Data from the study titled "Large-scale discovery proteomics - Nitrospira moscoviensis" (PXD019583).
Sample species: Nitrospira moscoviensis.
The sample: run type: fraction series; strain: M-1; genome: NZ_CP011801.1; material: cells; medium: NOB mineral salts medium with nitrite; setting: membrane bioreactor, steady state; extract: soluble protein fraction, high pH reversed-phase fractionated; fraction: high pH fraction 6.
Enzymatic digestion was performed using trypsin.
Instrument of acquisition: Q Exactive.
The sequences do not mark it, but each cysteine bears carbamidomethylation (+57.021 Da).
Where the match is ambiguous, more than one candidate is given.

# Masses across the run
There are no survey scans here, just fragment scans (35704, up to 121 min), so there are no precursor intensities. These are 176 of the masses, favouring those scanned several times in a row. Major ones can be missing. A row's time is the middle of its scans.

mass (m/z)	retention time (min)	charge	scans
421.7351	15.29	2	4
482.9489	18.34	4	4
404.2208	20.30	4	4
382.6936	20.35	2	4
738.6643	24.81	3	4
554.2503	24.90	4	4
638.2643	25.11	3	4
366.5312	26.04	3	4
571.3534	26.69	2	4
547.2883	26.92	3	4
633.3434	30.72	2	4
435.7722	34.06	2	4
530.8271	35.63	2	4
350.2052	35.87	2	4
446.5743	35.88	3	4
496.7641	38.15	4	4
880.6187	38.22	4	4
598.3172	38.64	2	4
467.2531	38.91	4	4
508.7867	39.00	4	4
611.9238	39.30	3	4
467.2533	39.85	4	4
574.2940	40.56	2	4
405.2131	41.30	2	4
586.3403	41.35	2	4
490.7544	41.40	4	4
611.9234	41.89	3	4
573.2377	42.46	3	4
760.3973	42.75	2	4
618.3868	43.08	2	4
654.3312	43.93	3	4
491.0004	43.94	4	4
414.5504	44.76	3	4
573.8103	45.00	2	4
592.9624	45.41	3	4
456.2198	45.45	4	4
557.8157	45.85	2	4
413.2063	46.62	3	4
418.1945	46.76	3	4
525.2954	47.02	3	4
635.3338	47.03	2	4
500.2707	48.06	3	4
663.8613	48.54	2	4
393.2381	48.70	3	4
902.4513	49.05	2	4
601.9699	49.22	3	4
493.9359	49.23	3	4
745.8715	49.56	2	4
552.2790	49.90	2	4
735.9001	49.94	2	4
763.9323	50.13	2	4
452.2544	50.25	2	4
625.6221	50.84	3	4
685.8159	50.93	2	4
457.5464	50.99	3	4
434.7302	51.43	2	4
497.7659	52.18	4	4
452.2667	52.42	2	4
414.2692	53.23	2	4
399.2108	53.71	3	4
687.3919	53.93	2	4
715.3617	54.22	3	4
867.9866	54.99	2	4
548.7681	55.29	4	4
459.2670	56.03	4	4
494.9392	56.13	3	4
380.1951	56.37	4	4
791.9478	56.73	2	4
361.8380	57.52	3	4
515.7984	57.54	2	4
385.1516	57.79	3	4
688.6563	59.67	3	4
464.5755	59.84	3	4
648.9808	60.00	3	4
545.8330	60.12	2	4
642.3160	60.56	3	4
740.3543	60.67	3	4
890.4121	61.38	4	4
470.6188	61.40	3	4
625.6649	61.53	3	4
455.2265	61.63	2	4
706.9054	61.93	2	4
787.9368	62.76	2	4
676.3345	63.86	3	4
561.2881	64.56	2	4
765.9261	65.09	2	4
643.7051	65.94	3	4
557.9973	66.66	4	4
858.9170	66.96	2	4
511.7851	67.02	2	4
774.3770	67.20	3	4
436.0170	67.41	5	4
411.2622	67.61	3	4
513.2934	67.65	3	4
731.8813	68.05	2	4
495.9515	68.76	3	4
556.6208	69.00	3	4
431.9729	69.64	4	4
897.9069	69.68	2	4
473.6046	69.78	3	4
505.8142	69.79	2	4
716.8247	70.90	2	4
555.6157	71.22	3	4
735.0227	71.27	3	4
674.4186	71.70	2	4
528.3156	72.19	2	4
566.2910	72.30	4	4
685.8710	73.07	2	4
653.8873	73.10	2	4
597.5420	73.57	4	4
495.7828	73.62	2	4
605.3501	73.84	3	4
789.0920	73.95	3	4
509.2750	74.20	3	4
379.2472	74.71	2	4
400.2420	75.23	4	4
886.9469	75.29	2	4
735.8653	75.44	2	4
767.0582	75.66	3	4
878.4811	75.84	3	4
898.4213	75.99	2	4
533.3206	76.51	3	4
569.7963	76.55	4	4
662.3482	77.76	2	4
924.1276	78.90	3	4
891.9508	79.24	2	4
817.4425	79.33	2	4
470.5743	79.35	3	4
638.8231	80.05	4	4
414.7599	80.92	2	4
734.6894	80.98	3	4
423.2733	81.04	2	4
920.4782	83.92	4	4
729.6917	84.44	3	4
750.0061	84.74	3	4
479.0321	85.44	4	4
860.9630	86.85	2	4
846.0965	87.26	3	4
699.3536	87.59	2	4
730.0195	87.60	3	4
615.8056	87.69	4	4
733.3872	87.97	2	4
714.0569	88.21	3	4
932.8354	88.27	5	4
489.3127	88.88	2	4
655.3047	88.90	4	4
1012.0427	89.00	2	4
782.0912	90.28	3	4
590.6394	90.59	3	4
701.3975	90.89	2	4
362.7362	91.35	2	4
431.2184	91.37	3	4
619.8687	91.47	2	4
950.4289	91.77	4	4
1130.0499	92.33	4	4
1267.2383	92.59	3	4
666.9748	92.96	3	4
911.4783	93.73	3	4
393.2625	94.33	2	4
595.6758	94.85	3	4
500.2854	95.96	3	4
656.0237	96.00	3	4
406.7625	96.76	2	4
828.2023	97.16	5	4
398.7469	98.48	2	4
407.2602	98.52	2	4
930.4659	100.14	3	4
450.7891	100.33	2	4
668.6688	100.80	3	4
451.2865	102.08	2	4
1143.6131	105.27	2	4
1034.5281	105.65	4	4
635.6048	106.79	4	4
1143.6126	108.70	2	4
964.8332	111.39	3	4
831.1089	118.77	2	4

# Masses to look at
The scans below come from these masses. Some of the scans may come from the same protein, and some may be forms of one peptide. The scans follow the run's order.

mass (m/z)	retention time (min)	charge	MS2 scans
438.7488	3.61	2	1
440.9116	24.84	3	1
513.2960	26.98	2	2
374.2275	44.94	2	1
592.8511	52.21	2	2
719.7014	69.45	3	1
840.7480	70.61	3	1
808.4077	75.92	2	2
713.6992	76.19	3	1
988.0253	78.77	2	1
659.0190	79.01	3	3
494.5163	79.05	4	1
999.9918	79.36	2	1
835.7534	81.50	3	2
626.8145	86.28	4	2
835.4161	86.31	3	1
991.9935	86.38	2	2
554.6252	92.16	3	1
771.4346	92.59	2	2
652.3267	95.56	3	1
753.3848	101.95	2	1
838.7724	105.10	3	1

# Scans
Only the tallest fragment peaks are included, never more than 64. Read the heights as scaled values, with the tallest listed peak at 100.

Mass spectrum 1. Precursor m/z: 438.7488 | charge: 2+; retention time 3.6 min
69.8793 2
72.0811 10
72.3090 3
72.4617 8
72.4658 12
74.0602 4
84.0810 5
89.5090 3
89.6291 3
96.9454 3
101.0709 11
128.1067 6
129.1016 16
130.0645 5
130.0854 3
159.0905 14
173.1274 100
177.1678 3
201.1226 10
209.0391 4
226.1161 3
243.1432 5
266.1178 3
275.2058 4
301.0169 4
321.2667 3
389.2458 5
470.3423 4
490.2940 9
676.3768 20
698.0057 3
What it could be:
#1 TVWTNKK | 99%
Protein: Putative Quinol-cytochrome c reductase, FeS subunit, modulated with PRC-barrel (Modular protein) (NITMOv2_0734, A0A0K2G8A8)
Explained peaks: y2 +KK 275.2058 | y3 +N 389.2458 | y4 +T 490.2940 | y5 +W 676.3768 | b2 +TV 201.1226 | y1-H2O 129.1016 | y1-NH3 130.0854 | a1 74.0602 | a2 173.1274 | NK internal 243.1432 | immonium V 72.0811 | immonium K-NH3 84.0810 | immonium W 159.0905

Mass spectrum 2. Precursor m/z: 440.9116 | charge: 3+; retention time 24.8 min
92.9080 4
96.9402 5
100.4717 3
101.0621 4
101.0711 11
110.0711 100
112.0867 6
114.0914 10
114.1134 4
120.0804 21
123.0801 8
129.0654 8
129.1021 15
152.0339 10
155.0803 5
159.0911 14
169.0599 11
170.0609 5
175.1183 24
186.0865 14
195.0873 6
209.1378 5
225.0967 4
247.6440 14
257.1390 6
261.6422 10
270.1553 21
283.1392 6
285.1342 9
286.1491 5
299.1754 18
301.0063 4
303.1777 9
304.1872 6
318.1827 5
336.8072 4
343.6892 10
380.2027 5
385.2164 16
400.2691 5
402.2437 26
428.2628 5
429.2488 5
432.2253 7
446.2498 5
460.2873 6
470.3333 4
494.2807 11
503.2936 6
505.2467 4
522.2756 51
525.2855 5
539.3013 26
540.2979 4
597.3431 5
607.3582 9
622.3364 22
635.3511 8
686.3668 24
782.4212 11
What it could be:
#1 LRDHIFHVQR | 99%
Protein: Pup--protein ligase (NITMOv2_0805, A0A0K2G8H4)
Explained peaks: y1 +R 175.1183 | y2 +Q 303.1777 | y3 +V 402.2437 | y4 +H 539.3013 | y4++ 270.1553 | y5 +F 686.3668 | y5++ 343.6892 | b3 +LRD 385.2164 | b4 +H 522.2756 | b4++ 261.6422 | b5 +I 635.3511 | b5++ 318.1827 | b6 +F 782.4212 | y2-NH3 286.1491 | b4-NH3 505.2467 | a4 494.2807 | FH-CO internal 257.1390 | FH internal 285.1342 | immonium Q 101.0711 | immonium H 110.0711 | immonium R-NH3 112.0867 | immonium F 120.0804

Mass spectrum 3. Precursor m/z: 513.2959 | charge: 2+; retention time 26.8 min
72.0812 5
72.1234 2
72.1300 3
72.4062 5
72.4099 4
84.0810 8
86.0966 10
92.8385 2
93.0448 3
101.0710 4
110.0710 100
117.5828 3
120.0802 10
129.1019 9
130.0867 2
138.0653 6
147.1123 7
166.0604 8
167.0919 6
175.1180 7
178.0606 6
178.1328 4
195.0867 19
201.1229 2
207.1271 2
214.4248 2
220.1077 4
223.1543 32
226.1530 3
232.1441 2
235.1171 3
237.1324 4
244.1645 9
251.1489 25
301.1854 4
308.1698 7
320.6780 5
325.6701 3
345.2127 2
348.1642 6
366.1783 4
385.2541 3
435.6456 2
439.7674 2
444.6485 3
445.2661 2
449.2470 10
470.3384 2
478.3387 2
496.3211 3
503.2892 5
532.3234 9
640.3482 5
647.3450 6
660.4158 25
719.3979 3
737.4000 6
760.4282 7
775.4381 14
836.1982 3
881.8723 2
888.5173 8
What it could be:
#1 HLDFPLRK | 98%
Protein: Uncharacterized protein (NITMOv2_4428, A0A0K2GIL4)
Explained peaks: y1 +K 147.1123 | y5 660.4158 | y6 +D 775.4381 | y7 +L 888.5173 | b2 +HL 251.1489 | b3 +D 366.1783 | y1-H2O 129.1019 | y1-NH3 130.0867 | y4-NH3 496.3211 | b3-H2O 348.1642 | a2 223.1543 | immonium K-NH3 84.0810 | immonium L/I 86.0966 | immonium H 110.0710 | immonium F 120.0802

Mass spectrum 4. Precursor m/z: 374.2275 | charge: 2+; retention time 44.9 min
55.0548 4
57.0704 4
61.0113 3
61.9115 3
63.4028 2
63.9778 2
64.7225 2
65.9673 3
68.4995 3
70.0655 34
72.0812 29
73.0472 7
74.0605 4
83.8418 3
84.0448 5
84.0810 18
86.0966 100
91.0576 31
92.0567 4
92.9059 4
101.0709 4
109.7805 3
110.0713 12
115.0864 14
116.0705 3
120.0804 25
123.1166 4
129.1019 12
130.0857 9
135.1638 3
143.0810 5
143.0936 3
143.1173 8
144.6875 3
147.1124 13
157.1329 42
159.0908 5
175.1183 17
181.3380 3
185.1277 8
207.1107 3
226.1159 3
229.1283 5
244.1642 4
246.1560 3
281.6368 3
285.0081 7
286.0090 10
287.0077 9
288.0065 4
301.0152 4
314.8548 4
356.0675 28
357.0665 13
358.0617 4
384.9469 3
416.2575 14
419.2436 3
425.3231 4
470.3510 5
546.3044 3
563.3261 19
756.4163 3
What it could be:
#1 ALFGIAR | 35%
Protein: Uncharacterized protein (NITMOv2_2279, A0A0K2GCL1), if the peptide is right
Explained peaks: y1 +R 175.1183 | y2 +A 246.1560 | y4 +GI 416.2575 | y5 +F 563.3261 | b2 +AL 185.1277 | y2-NH3 229.1283 | y5-NH3 546.3044 | a2 157.1329 | immonium L/I 86.0966 | immonium F 120.0804

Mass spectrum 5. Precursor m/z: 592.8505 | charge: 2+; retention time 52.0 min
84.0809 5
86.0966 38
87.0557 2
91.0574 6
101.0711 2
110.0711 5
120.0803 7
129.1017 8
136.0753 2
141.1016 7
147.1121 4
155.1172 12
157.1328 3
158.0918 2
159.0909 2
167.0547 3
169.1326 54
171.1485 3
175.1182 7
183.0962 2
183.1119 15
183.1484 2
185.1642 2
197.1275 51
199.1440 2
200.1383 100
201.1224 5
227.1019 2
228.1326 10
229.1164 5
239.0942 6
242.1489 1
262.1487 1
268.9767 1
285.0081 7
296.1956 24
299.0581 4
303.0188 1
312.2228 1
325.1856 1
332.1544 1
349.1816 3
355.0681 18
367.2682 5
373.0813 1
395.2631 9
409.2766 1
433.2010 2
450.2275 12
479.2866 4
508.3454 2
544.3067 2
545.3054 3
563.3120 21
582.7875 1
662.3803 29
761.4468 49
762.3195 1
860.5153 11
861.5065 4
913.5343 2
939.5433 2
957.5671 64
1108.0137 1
What it could be:
#1 NIPVVVLTSSR | 99%
Protein: Response regulator receiver protein (NITMOv2_2679, A0A0K2GDQ9)
Explained peaks: y1 +R 175.1182 | y2 +S 262.1487 | y3 +S 349.1816 | y4 +T 450.2275 | y5 +L 563.3120 | y6 +V 662.3803 | y7 +V 761.4468 | y8 +V 860.5153 | y9 +P 957.5671 | y9++ 479.2866 | b2 +NI 228.1326 | b3 +P 325.1856 | y1-NH3 158.0918 | y3-NH3 332.1544 | y4-NH3 433.2010 | y5-H2O 545.3054 | a1 87.0557 | a2 200.1383 | PV-CO internal 169.1326 | VV-CO internal 171.1485 | PV internal 197.1275 | VV internal 199.1440 | PVV internal 296.1956 | PVVV internal 395.2631 | IPVV internal 409.2766 | PVVVL internal 508.3454 | immonium L/I 86.0966

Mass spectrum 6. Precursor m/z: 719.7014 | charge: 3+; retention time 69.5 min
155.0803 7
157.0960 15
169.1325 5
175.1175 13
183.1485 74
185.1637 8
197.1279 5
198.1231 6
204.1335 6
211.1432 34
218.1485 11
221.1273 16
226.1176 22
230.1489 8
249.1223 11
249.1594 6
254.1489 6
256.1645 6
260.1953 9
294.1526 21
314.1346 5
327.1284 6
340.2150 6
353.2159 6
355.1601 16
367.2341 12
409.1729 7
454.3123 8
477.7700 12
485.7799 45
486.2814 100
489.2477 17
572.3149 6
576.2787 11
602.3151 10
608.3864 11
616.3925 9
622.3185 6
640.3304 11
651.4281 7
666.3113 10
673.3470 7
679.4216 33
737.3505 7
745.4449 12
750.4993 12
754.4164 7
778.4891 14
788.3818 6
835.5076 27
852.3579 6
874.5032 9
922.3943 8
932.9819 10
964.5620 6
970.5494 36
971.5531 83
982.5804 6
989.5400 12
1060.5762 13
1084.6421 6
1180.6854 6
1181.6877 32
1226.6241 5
What it could be:
#1 RLLAPGAVGFSSFDAGTVDM(+15.99)K at M+2 | 99%
Protein: Uncharacterized protein (NITMOv2_4428, A0A0K2GIL4)
Explained peaks: y3 +DM(+15.99)K 409.1729 | y6 +GTV 666.3113 | y7 +A 737.3505 | b4 454.3123 | b6 +PG 608.3864 | b7 +A 679.4216 | b7++ 340.2150 | b8 +V 778.4891 | b9 +G 835.5076 | b10 +F 982.5804 | y2-CH4SO 230.1489 | y6-CH4SO 602.3151 | y7-CH4SO 673.3470 | y8-CH4SO 788.3818 | b10-H2O 964.5620 | a7 651.4281 | a8 750.4993

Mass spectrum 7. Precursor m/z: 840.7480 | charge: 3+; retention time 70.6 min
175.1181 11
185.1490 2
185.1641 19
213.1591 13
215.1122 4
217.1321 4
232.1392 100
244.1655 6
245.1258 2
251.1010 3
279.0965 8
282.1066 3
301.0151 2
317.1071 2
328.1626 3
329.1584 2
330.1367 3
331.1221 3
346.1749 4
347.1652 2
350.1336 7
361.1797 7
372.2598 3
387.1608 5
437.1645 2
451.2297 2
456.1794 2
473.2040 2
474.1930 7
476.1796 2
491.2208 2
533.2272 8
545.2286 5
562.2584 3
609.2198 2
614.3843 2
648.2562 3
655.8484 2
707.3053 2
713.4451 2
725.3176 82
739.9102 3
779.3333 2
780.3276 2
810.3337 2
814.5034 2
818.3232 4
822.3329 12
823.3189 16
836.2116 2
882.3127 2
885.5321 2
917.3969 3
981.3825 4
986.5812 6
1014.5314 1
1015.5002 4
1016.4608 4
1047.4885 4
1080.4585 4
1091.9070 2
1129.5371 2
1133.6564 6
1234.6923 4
What it could be:
#1 VIVDPLSHEISHIVVSM(+15.99)N(+0.98)GDGER | 90%
Protein: Putative Quinol-cytochrome c reductase, FeS subunit, modulated with PRC-barrel (Modular protein) (NITMOv2_0734, A0A0K2G8A8)
Explained peaks: y1 +R 175.1181 | y3 +GE 361.1797 | y5 +GD 533.2272 | y6 +N(+0.98) 648.2562 | y8 +SM(+15.99) 882.3127 | y9 +V 981.3825 | y10 +V 1080.4585 | y19++ 1047.4885 | b2 +VI 213.1591 | y8-CH4SO 818.3232 | y10-CH4SO 1016.4608 | y11-CH4SO 1129.5371 | a2 185.1641

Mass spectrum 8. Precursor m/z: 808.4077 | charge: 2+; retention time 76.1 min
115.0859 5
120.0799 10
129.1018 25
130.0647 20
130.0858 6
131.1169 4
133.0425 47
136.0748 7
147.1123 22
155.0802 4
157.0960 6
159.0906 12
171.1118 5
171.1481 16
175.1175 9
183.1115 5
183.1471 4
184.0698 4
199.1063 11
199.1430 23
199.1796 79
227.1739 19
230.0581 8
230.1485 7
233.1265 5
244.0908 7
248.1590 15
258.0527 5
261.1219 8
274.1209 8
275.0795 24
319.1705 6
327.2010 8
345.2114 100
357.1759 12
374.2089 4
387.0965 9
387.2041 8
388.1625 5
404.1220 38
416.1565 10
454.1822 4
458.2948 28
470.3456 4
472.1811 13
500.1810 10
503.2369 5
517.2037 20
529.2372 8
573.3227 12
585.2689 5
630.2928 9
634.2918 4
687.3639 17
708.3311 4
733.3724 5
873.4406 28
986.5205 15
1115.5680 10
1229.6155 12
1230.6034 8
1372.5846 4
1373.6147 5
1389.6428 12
What it could be:
#1 IICNELWNDLPTK | 99%
Protein: Uncharacterized protein (NITMOv2_4428, A0A0K2GIL4)
Explained peaks: y1 +K 147.1123 | y2 +T 248.1590 | y3 +P 345.2114 | y4 +L 458.2948 | y5 +D 573.3227 | y6 +N 687.3639 | y7 +W 873.4406 | y8 +L 986.5205 | y9 +E 1115.5680 | y10 +N 1229.6155 | y11 +C 1389.6428 | b2 +II 227.1739 | b3 +C 387.2041 | b5 +NE 630.2928 | y1-H2O 129.1018 | y1-NH3 130.0858 | y2-H2O 230.1485 | y3-H2O 327.2010 | a2 199.1796 | PT-CO internal 171.1118 | PT internal 199.1063 | NE internal 244.0908 | IC internal 274.1209 | CN internal 275.0795 | NEL internal 357.1759 | ICN internal 388.1625 | CNE internal 404.1220 | WND internal 416.1565 | ICNE internal 517.2037 | LWND internal 529.2372 | immonium C(cam) 133.0425 | immonium W 159.0906

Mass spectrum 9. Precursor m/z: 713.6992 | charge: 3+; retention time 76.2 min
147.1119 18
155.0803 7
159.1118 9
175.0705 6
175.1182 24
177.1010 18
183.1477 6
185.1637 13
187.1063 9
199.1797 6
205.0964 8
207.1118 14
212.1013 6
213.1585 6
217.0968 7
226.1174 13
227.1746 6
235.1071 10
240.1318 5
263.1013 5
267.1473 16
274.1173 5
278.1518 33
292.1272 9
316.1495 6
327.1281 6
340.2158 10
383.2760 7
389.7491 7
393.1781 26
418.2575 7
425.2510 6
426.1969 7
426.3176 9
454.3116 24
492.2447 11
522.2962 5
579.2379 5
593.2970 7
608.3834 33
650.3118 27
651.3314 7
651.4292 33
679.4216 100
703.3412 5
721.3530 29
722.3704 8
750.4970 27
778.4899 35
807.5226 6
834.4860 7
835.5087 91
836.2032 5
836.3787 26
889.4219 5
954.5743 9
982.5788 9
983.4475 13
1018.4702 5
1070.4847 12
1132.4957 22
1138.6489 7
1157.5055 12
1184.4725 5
What it could be:
#1 RLLAPGAVGFSSFDAGTVDMK | 99%
Protein: Uncharacterized protein (NITMOv2_4428, A0A0K2GIL4)
Explained peaks: y1 +K 147.1119 | y2 +M 278.1518 | y3 +D 393.1781 | y4 +V 492.2447 | y5 +T 593.2970 | y6 +G 650.3118 | y7 +A 721.3530 | y8 +D 836.3787 | y9 +F 983.4475 | y10 +S 1070.4847 | y11 +S 1157.5055 | b3 +RLL 383.2760 | b4 +A 454.3116 | b6 +PG 608.3834 | b7 +A 679.4216 | b7++ 340.2158 | b8 +V 778.4899 | b8++ 389.7491 | b9 +G 835.5087 | b9++ 418.2575 | b10 +F 982.5788 | y7-H2O 703.3412 | a4 426.3176 | a7 651.4292 | a8 750.4970 | PG internal 155.0803 | SS internal 175.0705 | GF-CO internal 177.1010 | LL-CO internal 199.1797 | GF internal 205.0964 | FS-CO internal 207.1118 | FS-H2O internal 217.0968 | APG internal 226.1174 | LL internal 227.1746 | FS internal 235.1071 | FD internal 263.1013 | GFS-H2O internal 274.1173 | GFS internal 292.1272 | TVD internal 316.1495

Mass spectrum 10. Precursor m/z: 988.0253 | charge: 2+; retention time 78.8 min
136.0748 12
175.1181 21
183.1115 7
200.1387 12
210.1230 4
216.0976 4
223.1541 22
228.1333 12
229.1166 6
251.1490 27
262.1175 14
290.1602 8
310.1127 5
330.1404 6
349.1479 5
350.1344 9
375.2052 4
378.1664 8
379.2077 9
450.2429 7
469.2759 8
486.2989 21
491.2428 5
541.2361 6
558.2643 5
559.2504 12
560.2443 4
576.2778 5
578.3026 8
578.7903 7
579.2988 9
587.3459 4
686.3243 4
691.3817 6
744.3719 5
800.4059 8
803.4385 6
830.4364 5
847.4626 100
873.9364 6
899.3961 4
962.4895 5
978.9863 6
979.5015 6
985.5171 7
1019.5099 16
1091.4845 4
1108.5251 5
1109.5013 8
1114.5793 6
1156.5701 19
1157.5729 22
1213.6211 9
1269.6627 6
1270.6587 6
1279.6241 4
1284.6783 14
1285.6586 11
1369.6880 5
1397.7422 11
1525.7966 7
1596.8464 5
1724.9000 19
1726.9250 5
What it could be:
#1 HLGAAQIAVELQHEFVGR | 99%
Protein: Uncharacterized protein (NITMOv2_4428, A0A0K2GIL4)
Explained peaks: y1 +R 175.1181 | y6 744.3719 | y8 +LQ 985.5171 | y9 +E 1114.5793 | y10 +V 1213.6211 | y11 +A 1284.6783 | y12 +I 1397.7422 | y13 +Q 1525.7966 | y14 +A 1596.8464 | y16 +GA 1724.9000 | b2 +HL 251.1490 | b4 +GA 379.2077 | b5 +A 450.2429 | b6 +Q 578.3026 | b7 +I 691.3817 | b3-H2O 290.1602 | a2 223.1541 | prec-NH3++ 979.5015

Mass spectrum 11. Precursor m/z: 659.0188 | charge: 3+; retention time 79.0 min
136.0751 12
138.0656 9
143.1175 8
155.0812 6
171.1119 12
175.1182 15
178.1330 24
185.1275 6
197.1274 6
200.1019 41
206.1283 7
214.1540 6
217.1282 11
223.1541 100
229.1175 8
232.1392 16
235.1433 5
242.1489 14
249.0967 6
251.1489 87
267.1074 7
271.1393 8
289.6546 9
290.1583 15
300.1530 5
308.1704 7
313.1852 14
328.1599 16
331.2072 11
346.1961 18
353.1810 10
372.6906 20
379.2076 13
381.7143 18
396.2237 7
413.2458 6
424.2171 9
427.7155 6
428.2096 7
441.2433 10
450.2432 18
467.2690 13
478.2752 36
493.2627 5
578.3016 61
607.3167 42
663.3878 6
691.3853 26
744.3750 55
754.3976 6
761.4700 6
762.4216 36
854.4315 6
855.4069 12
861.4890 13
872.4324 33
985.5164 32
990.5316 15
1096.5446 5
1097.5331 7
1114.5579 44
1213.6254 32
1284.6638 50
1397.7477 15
The same neutral mass as scan 10, at another charge and at about the same time. Recurring here: scan 10's b7, y1, y6, y8, y9, y10, y11 and y12.
What it could be:
#1 HLGAAQIAVELQHEFVGR | 99%
Protein: Uncharacterized protein (NITMOv2_4428, A0A0K2GIL4)
Explained peaks: y1 +R 175.1182 | y2 +G 232.1392 | y3 +V 331.2072 | y4 +F 478.2752 | y5 +E 607.3167 | y6 +H 744.3750 | y6++ 372.6906 | y7 +Q 872.4324 | y8 +L 985.5164 | y8++ 493.2627 | y9 +E 1114.5579 | y10 +V 1213.6254 | y11 +A 1284.6638 | y12 +I 1397.7477 | b2 +HL 251.1489 | b3 +G 308.1704 | b4 +A 379.2076 | b5 +A 450.2432 | b6 +Q 578.3016 | b6++ 289.6546 | b7 +I 691.3853 | b7++ 346.1961 | b8 +A 762.4216 | b8++ 381.7143 | b9 +V 861.4890 | b10 +E 990.5316 | y7-NH3 855.4069 | y7-H2O++ 427.7155 | y7-NH3++ 428.2096 | y9-H2O 1096.5446 | y9-NH3 1097.5331 | y13-H2O++ 754.3976 | b3-H2O 290.1583 | a2 223.1541 | a7 663.3878 | LG-CO internal 143.1175 | LG internal 171.1119 | IA internal 185.1275 | AQ internal 200.1019 | QI-CO internal 214.1540 | VE internal 229.1175 | QI internal 242.1489 | HE-H2O internal 249.0967 | HE internal 267.1074 | AAQ internal 271.1393 | AVE internal 300.1530 | AQI internal 313.1852 | GAAQ internal 328.1599

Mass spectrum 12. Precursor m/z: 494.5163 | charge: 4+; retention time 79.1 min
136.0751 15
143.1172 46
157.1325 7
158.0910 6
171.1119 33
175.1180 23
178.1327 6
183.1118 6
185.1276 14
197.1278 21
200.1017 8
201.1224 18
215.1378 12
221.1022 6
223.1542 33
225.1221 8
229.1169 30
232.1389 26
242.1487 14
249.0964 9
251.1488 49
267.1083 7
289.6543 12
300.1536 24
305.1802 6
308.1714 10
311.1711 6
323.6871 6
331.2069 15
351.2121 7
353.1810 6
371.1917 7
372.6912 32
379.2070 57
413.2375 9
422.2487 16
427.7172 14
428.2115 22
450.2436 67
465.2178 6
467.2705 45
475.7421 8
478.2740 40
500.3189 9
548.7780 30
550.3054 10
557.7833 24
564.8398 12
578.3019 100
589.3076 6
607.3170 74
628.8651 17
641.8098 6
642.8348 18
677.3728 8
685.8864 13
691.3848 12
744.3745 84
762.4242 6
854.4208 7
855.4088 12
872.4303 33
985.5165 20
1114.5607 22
The same neutral mass as scan 10, in a different charge state and at about the same time. Recurring here: scan 10's b4, b5, b6, b7, y1, y6, y8 and y9.
What it could be:
#1 HLGAAQIAVELQHEFVGR | 99%
Protein: Uncharacterized protein (NITMOv2_4428, A0A0K2GIL4)
Explained peaks: y1 +R 175.1180 | y2 +G 232.1389 | y3 +V 331.2069 | y4 +F 478.2740 | y5 +E 607.3170 | y6 +H 744.3745 | y6++ 372.6912 | y7 +Q 872.4303 | y8 +L 985.5165 | y9 +E 1114.5607 | y9++ 557.7833 | y11++ +AV 642.8348 | b2 +HL 251.1488 | b3 +G 308.1714 | b4 +A 379.2070 | b5 +A 450.2436 | b6 +Q 578.3019 | b6++ 289.6543 | b7 +I 691.3848 | b8 +A 762.4242 | y1-NH3 158.0910 | y5-H2O 589.3076 | y7-H2O 854.4208 | y7-NH3 855.4088 | y7-H2O++ 427.7172 | y7-NH3++ 428.2115 | y9-H2O++ 548.7780 | a2 223.1542 | a4 351.2121 | a5 422.2487 | a6 550.3054 | LG-CO internal 143.1172 | IA-CO internal 157.1325 | LG internal 171.1119 | IA internal 185.1276 | AQ internal 200.1017 | VE-CO internal 201.1224 | VE internal 229.1169 | QI internal 242.1487 | HE-H2O internal 249.0964 | HE internal 267.1083 | AVE internal 300.1536 | ELQ-H2O internal 353.1810 | ELQ internal 371.1917 | IAVE internal 413.2375

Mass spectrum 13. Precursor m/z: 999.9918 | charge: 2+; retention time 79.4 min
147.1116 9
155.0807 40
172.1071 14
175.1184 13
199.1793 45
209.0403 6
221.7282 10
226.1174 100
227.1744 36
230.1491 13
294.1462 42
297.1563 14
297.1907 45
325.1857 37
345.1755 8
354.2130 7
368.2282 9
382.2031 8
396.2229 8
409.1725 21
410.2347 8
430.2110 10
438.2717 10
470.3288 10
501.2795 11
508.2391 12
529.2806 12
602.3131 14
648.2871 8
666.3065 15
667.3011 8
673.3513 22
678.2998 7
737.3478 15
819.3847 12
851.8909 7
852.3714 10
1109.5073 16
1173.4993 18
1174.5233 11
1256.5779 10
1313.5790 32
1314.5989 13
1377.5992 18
What it could be:
#1 LLAPGAVGFSSFDAGTVDM(+15.99)K | 99%
Protein: Uncharacterized protein (NITMOv2_4428, A0A0K2GIL4)
Explained peaks: y1 +K 147.1116 | y2 +M(+15.99) 294.1462 | y3 +D 409.1725 | y4 +V 508.2391 | y6 +GT 666.3065 | y7 +A 737.3478 | y8 +D 852.3714 | y11 +SSF 1173.4993 | y13 +GF 1377.5992 | b2 +LL 227.1744 | y2-CH4SO 230.1491 | y3-CH4SO 345.1755 | y6-CH4SO 602.3131 | y7-CH4SO 673.3513 | y11-CH4SO 1109.5073 | y12-CH4SO 1256.5779 | a2 199.1793 | APG internal 226.1174 | APGA internal 297.1563 | PGAV internal 325.1857 | PGAVG internal 382.2031

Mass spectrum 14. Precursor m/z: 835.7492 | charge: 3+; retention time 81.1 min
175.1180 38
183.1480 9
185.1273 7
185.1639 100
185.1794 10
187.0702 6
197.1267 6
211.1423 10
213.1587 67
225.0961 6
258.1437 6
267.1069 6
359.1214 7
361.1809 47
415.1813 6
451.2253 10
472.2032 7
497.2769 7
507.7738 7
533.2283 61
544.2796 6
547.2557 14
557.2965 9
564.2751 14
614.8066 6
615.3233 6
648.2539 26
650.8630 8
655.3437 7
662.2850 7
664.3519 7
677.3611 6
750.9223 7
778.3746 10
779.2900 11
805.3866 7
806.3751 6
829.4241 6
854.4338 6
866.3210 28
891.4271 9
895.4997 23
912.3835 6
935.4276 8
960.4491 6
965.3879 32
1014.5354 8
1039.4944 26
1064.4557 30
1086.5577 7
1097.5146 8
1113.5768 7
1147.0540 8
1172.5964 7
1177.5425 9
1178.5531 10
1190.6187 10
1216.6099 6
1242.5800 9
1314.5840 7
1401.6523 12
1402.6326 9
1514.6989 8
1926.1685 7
What it could be:
#1 VIVDPLSHEISHIVVSMN(+0.98)GDGER at M+1 | 35%
Protein: Putative Quinol-cytochrome c reductase, FeS subunit, modulated with PRC-barrel (Modular protein) (NITMOv2_0734, A0A0K2G8A8), if the peptide is right
Explained peaks: y1 +R 175.1180 | y3 +GE 361.1809 | y5 +GD 533.2283 | y6 +N(+0.98) 648.2539 | y7 +M 779.2900 | y8 +S 866.3210 | y9 +V 965.3879 | y10 +V 1064.4557 | y11 +I 1177.5425 | y12 +H 1314.5840 | y13 +S 1401.6523 | y14 +I 1514.6989 | y19++ 1039.4944 | b2 +VI 213.1587 | b11 1190.6187 | b12++ +H 664.3519 | b12-H2O++ 655.3437 | a2 185.1639 | prec-H2O+++ 829.4241 | PL-CO internal 183.1480 | GE internal 187.0702 | PL internal 211.1423 | SH internal 225.0961 | HE internal 267.1069 | PLSHE internal 564.2751 | PLSHEI internal 677.3611 | y11 isotope 1178.5531

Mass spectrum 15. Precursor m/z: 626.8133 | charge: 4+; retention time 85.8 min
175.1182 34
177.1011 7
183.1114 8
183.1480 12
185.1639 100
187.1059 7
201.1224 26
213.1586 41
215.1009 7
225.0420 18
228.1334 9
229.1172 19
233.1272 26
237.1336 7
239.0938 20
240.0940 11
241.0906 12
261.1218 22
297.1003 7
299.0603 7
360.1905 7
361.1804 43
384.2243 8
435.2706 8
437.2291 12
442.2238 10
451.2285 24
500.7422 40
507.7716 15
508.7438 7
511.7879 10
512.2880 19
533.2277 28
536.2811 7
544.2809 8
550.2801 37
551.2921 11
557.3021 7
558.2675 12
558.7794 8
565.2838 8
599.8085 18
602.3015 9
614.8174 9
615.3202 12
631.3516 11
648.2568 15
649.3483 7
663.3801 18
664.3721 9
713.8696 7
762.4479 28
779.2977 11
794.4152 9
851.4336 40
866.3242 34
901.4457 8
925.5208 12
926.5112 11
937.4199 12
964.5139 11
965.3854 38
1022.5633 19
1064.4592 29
Compared with scan 7, the neutral mass is about 16.00 Da lighter. Recurring here: that scan's b2, y1, y3, y5 and y6. Moved by the same mass: scan 7's y8 to 866.3242, y9 to 965.3854, y10 to 1064.4592.
What it could be:
#1 VIVDPLSHEISHIVVSMN(+0.98)GDGER | 90%
Protein: Putative Quinol-cytochrome c reductase, FeS subunit, modulated with PRC-barrel (Modular protein) (NITMOv2_0734, A0A0K2G8A8)
Explained peaks: y1 +R 175.1182 | y3 +GE 361.1804 | y5 +GD 533.2277 | y6 +N(+0.98) 648.2568 | y7 +M 779.2977 | y8 +S 866.3242 | y9 +V 965.3854 | y10 +V 1064.4592 | b2 +VI 213.1586 | a2 185.1639

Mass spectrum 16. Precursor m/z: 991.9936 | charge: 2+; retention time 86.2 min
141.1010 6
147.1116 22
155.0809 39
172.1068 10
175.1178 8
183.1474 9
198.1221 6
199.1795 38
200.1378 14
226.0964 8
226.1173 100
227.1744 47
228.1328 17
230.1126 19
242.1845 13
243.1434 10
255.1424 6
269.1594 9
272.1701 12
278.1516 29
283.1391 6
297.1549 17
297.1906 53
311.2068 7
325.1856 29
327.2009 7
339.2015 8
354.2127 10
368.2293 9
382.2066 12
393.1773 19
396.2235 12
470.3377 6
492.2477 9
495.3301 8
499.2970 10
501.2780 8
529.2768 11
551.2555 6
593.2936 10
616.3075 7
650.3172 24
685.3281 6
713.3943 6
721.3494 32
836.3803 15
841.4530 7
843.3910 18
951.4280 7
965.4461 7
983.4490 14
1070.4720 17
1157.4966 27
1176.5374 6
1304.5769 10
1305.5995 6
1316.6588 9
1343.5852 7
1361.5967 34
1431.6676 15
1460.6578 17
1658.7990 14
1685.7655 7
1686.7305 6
Compared with scan 13, this peptide measures about 16.00 Da lighter. Shared peaks include that scan's b2 and y1. Shifted by that mass: scan 13's y2 to 278.1516, y3 to 393.1773, y4 to 492.2477, y6 to 650.3172, y7 to 721.3494.
What it could be:
#1 LLAPGAVGFSSFDAGTVDMK | 99%
Protein: Uncharacterized protein (NITMOv2_4428, A0A0K2GIL4)
Explained peaks: y1 +K 147.1116 | y2 +M 278.1516 | y3 +D 393.1773 | y4 +V 492.2477 | y5 +T 593.2936 | y6 +G 650.3172 | y7 +A 721.3494 | y8 +D 836.3803 | y9 +F 983.4490 | y10 +S 1070.4720 | y11 +S 1157.4966 | y12 +F 1304.5769 | y13 +G 1361.5967 | y14 +V 1460.6578 | y17 +PGA 1685.7655 | y17++ 843.3910 | b2 +LL 227.1744 | y9-H2O 965.4461 | y13-H2O 1343.5852 | a2 199.1795 | PG internal 155.0809 | APG internal 226.1173 | GAV internal 228.1328 | AGT internal 230.1126 | APGA internal 297.1549 | PGAV internal 325.1856 | LAPG internal 339.2015 | PGAVG internal 382.2066 | PGAVGF internal 529.2768

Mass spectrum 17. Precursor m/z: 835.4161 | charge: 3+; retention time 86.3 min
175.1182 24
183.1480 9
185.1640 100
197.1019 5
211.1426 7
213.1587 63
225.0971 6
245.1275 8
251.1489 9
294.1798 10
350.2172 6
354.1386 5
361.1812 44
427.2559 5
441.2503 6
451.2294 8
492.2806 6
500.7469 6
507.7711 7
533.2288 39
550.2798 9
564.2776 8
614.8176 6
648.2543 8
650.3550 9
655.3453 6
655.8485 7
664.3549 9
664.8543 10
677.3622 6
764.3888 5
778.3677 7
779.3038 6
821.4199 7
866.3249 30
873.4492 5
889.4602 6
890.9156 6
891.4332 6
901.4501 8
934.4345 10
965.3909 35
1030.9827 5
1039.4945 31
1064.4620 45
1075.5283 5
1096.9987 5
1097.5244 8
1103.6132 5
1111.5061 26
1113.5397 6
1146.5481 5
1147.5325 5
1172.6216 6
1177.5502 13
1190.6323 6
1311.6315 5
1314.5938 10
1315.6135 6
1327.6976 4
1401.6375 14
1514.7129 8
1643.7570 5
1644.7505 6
Same neutral mass as scan 15, in a different charge state and at about the same time. Recurring here: that scan's y1, y3, y5, y6, y7, y8, y9 and y10.
What it could be:
#1 VIVDPLSHEISHIVVSMN(+0.98)GDGER | 99%
Protein: Putative Quinol-cytochrome c reductase, FeS subunit, modulated with PRC-barrel (Modular protein) (NITMOv2_0734, A0A0K2G8A8)
Explained peaks: y1 +R 175.1182 | y3 +GE 361.1812 | y5 +GD 533.2288 | y6 +N(+0.98) 648.2543 | y7 +M 779.3038 | y8 +S 866.3249 | y9 +V 965.3909 | y10 +V 1064.4620 | y11 +I 1177.5502 | y12 +H 1314.5938 | y13 +S 1401.6375 | y14 +I 1514.7129 | y15 +E 1643.7570 | y16++ +H 890.9156 | y17++ +S 934.4345 | y19++ +PL 1039.4945 | y20++ +D 1096.9987 | y21++ +V 1146.5481 | b2 +VI 213.1587 | b4 +VD 427.2559 | b10 1103.6132 | b11 +S 1190.6323 | b12 +H 1327.6976 | b12++ 664.3549 | y19-NH3++ 1030.9827 | b11-H2O 1172.6216 | b12-H2O++ 655.3453 | a2 185.1640 | PL-CO internal 183.1480 | SH-CO internal 197.1019 | PL internal 211.1426 | SH internal 225.0971 | HI internal 251.1489 | HIV internal 350.2172 | SHE internal 354.1386 | PLSHE internal 564.2776 | PLSHEI internal 677.3622 | b12-H2O++ isotope 655.8485 | b12++ isotope 664.8543 | y15 isotope 1644.7505

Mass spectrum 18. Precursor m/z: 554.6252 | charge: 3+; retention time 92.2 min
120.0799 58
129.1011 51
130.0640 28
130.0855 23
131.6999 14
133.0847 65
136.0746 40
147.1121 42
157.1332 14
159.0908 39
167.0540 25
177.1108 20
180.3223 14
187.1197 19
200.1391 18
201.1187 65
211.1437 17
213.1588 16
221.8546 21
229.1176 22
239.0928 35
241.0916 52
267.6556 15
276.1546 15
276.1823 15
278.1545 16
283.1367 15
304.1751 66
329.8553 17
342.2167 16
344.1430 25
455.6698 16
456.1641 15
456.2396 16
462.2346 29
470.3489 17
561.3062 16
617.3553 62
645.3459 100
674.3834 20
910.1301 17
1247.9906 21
What it could be:
#1 RFPPFLDDLVWEK | 99%
Protein: Uncharacterized protein (NITMOv2_4428, A0A0K2GIL4)
Explained peaks: y1 +K 147.1121 | y2 +E 276.1546 | y3 +W 462.2346 | y4 +V 561.3062 | y5 +L 674.3834 | b2 +RF 304.1751 | b3++ +P 201.1187 | b5 +PF 645.3459 | y1-H2O 129.1011 | y1-NH3 130.0855 | a2 276.1823 | a5 617.3553 | LDD internal 344.1430 | immonium F 120.0799 | immonium W 159.0908

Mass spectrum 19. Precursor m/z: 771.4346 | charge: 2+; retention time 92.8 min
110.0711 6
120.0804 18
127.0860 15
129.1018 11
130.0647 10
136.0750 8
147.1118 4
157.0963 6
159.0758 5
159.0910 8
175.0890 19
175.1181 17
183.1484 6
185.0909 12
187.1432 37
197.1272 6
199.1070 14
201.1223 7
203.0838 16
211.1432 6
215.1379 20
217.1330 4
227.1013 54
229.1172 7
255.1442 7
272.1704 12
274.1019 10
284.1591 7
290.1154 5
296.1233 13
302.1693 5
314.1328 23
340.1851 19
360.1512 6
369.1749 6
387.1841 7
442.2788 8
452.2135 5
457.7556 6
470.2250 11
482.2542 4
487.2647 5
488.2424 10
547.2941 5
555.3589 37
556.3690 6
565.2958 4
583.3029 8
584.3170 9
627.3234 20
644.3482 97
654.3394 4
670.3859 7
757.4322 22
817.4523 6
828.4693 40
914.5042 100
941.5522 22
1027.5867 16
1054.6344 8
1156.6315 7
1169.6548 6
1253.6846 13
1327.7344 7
What it could be:
#1 TLSADLLALPPFQR | 99%
Protein: Putative Quinol-cytochrome c reductase, FeS subunit, modulated with PRC-barrel (Modular protein) (NITMOv2_0734, A0A0K2G8A8)
Explained peaks: y1 +R 175.1181 | y4 +PFQ 547.2941 | y5 +P 644.3482 | y6 +L 757.4322 | y7 +A 828.4693 | y8 +L 941.5522 | y9 +L 1054.6344 | y10 +D 1169.6548 | y12 +SA 1327.7344 | b2 +TL 215.1379 | b3 +S 302.1693 | y5-NH3 627.3234 | b2-H2O 197.1272 | b3-H2O 284.1591 | b5-H2O 470.2250 | b6-H2O 583.3029 | a2 187.1432 | SAD internal 274.1019 | LSAD internal 387.1841 | immonium F 120.0804
Apparently also in the isolation window: AMSPELPFDIGLPR (2+), giving b2 203.0838 | y2 272.1704 | b3 290.1154 | y5 555.3589 | y6 670.3859 | y7 817.4523 | y8 914.5042 | y9 1027.5867 | y10 1156.6315 | y11 1253.6846

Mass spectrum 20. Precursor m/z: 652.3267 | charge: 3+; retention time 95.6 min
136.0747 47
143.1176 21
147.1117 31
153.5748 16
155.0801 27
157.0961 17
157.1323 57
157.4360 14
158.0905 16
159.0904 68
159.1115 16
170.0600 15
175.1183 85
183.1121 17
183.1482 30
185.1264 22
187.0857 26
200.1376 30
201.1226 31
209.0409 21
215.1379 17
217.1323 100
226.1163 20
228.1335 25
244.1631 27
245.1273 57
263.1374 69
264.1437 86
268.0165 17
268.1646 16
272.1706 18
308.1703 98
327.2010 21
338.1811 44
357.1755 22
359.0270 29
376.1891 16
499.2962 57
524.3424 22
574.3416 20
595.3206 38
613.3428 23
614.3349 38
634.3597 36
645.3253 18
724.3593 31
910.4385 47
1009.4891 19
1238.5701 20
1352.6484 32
What it could be:
#1 FPPFLDDLVWEKEYR at M+1 | 99%
Protein: Uncharacterized protein (NITMOv2_4428, A0A0K2GIL4)
Explained peaks: y1 +R 175.1183 | y2 +Y 338.1811 | y4 +KE 595.3206 | y5 +E 724.3593 | y6 +W 910.4385 | y10 1352.6484 | b2 +FP 245.1273 | y1-NH3 158.0905 | a2 217.1323 | immonium Y 136.0747 | immonium W 159.0904

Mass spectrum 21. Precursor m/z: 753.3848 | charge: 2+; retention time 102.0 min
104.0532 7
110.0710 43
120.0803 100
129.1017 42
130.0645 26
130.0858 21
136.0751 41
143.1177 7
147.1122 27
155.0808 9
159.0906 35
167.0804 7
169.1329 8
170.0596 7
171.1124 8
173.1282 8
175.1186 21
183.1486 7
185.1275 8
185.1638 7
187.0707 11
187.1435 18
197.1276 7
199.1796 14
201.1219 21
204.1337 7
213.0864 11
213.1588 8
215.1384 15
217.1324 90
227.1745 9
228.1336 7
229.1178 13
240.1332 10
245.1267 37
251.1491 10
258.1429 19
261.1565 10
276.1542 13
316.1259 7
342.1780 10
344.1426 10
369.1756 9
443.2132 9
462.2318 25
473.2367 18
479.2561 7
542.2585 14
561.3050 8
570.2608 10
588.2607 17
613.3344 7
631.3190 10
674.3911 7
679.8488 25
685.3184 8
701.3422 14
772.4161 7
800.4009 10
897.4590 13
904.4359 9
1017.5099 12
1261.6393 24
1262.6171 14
Against scan 18, this peptide measures about 156.10 Da lighter. The peaks in common include scan 18's y1, y2, y3, y4 and y5.
What it could be:
#1 FPPFLDDLVWEK | 99%
Protein: Uncharacterized protein (NITMOv2_4428, A0A0K2GIL4)
Explained peaks: y1 +K 147.1122 | y2 +E 276.1542 | y3 +W 462.2318 | y4 +V 561.3050 | y5 +L 674.3911 | y7 +DD 904.4359 | y8 +L 1017.5099 | y10 +PF 1261.6393 | y10++ 631.3190 | y11++ +P 679.8488 | b2 +FP 245.1267 | b3 +P 342.1780 | y1-H2O 129.1017 | y1-NH3 130.0858 | y2-H2O 258.1429 | a2 217.1324 | LV-CO internal 185.1638 | LD-CO internal 201.1219 | LV internal 213.1588 | LD internal 229.1178 | FL internal 261.1565 | WE internal 316.1259 | LDD internal 344.1426 | DDLV internal 443.2132 | PFLD internal 473.2367 | PFLDD internal 588.2607 | PPFLDD internal 685.3184 | PFLDDL internal 701.3422 | immonium F 120.0803 | immonium W 159.0906

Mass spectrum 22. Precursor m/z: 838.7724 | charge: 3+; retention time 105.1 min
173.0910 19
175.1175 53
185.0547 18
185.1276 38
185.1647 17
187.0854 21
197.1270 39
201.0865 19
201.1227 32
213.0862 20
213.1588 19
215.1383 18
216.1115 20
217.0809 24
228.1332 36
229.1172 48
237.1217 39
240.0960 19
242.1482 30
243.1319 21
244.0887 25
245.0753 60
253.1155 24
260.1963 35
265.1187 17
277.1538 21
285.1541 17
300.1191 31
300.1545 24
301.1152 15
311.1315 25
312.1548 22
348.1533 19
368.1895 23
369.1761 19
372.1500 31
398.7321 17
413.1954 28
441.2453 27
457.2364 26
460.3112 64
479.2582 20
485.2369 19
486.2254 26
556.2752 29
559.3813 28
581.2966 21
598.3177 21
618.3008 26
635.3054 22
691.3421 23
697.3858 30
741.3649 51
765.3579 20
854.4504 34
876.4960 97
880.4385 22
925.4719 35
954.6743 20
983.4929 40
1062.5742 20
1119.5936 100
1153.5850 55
What it could be:
#1 AGDQILQQAIDELGWSETVSLIK | 99%
Protein: Pup--protein ligase (NITMOv2_0805, A0A0K2G8H4)
Explained peaks: y2 +IK 260.1963 | y4 +SL 460.3112 | y5 +V 559.3813 | y8 +SET 876.4960 | y9 +W 1062.5742 | y10 +G 1119.5936 | b3 +AGD 244.0887 | b4 +Q 372.1500 | b5 +I 485.2369 | b6 +L 598.3177 | b8 +QQ 854.4504 | b9 +A 925.4719 | b11 +ID 1153.5850 | b6-NH3 581.2966 | a5 457.2364 | AID internal 300.1545 | GDQ internal 301.1152 | LQQA internal 441.2453

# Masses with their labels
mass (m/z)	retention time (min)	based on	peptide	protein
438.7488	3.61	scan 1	TVWTNKK	Putative Quinol-cytochrome c reductase, FeS subunit, modulated with PRC-barrel (Modular protein) (A0A0K2G8A8)
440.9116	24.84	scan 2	LRDHIFHVQR	Pup--protein ligase (A0A0K2G8H4)
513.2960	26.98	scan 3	HLDFPLRK	Uncharacterized protein (A0A0K2GIL4)
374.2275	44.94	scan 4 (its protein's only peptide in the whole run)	ALFGIAR (only a guess)	Uncharacterized protein (A0A0K2GCL1), if the peptide is right (rests on one peptide)
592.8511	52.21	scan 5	NIPVVVLTSSR	Response regulator receiver protein (A0A0K2GDQ9)
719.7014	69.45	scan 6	RLLAPGAVGFSSFDAGTVDM(+15.99)K at M+2	Uncharacterized protein (A0A0K2GIL4)
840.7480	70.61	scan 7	VIVDPLSHEISHIVVSM(+15.99)N(+0.98)GDGER	Putative Quinol-cytochrome c reductase, FeS subunit, modulated with PRC-barrel (Modular protein) (A0A0K2G8A8)
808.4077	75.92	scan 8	IICNELWNDLPTK	Uncharacterized protein (A0A0K2GIL4)
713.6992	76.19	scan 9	RLLAPGAVGFSSFDAGTVDMK	Uncharacterized protein (A0A0K2GIL4)
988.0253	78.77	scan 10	HLGAAQIAVELQHEFVGR	Uncharacterized protein (A0A0K2GIL4)
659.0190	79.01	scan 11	HLGAAQIAVELQHEFVGR	Uncharacterized protein (A0A0K2GIL4)
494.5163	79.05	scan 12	HLGAAQIAVELQHEFVGR	Uncharacterized protein (A0A0K2GIL4)
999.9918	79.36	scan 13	LLAPGAVGFSSFDAGTVDM(+15.99)K	Uncharacterized protein (A0A0K2GIL4)
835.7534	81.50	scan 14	VIVDPLSHEISHIVVSMN(+0.98)GDGER at M+1 (only a guess)	Putative Quinol-cytochrome c reductase, FeS subunit, modulated with PRC-barrel (Modular protein) (A0A0K2G8A8), if the peptide is right
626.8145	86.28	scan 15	VIVDPLSHEISHIVVSMN(+0.98)GDGER	Putative Quinol-cytochrome c reductase, FeS subunit, modulated with PRC-barrel (Modular protein) (A0A0K2G8A8)
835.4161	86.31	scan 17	VIVDPLSHEISHIVVSMN(+0.98)GDGER	Putative Quinol-cytochrome c reductase, FeS subunit, modulated with PRC-barrel (Modular protein) (A0A0K2G8A8)
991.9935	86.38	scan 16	LLAPGAVGFSSFDAGTVDMK	Uncharacterized protein (A0A0K2GIL4)
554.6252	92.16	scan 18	RFPPFLDDLVWEK	Uncharacterized protein (A0A0K2GIL4)
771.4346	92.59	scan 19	TLSADLLALPPFQR	Putative Quinol-cytochrome c reductase, FeS subunit, modulated with PRC-barrel (Modular protein) (A0A0K2G8A8)
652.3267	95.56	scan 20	FPPFLDDLVWEKEYR at M+1	Uncharacterized protein (A0A0K2GIL4)
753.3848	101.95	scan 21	FPPFLDDLVWEK	Uncharacterized protein (A0A0K2GIL4)
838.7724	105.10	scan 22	AGDQILQQAIDELGWSETVSLIK	Pup--protein ligase (A0A0K2G8H4)

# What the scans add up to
- Scans 1, 7, 15, 17 and 19: 3 peptides of Putative Quinol-cytochrome c reductase, FeS subunit, modulated with PRC-barrel (Modular protein) (NITMOv2_0734, A0A0K2G8A8). These scans cover residues 24-46, 65-78 and 221-227 of its 312 residues. Scan 14 may belong here too.
- Scans 2 and 22: 2 peptides of Pup--protein ligase (NITMOv2_0805, A0A0K2G8H4). These scans cover residues 36-45 and 98-120 of its 498 residues.
- Scans 3, 6, 8, 9, 10, 11, 12, 13, 16, 18, 20 and 21: 8 peptides of Uncharacterized protein (NITMOv2_4428, A0A0K2GIL4). These scans cover residues 174-186, 232-247, 288-308, 340-357 and 407-414 of its 486 residues.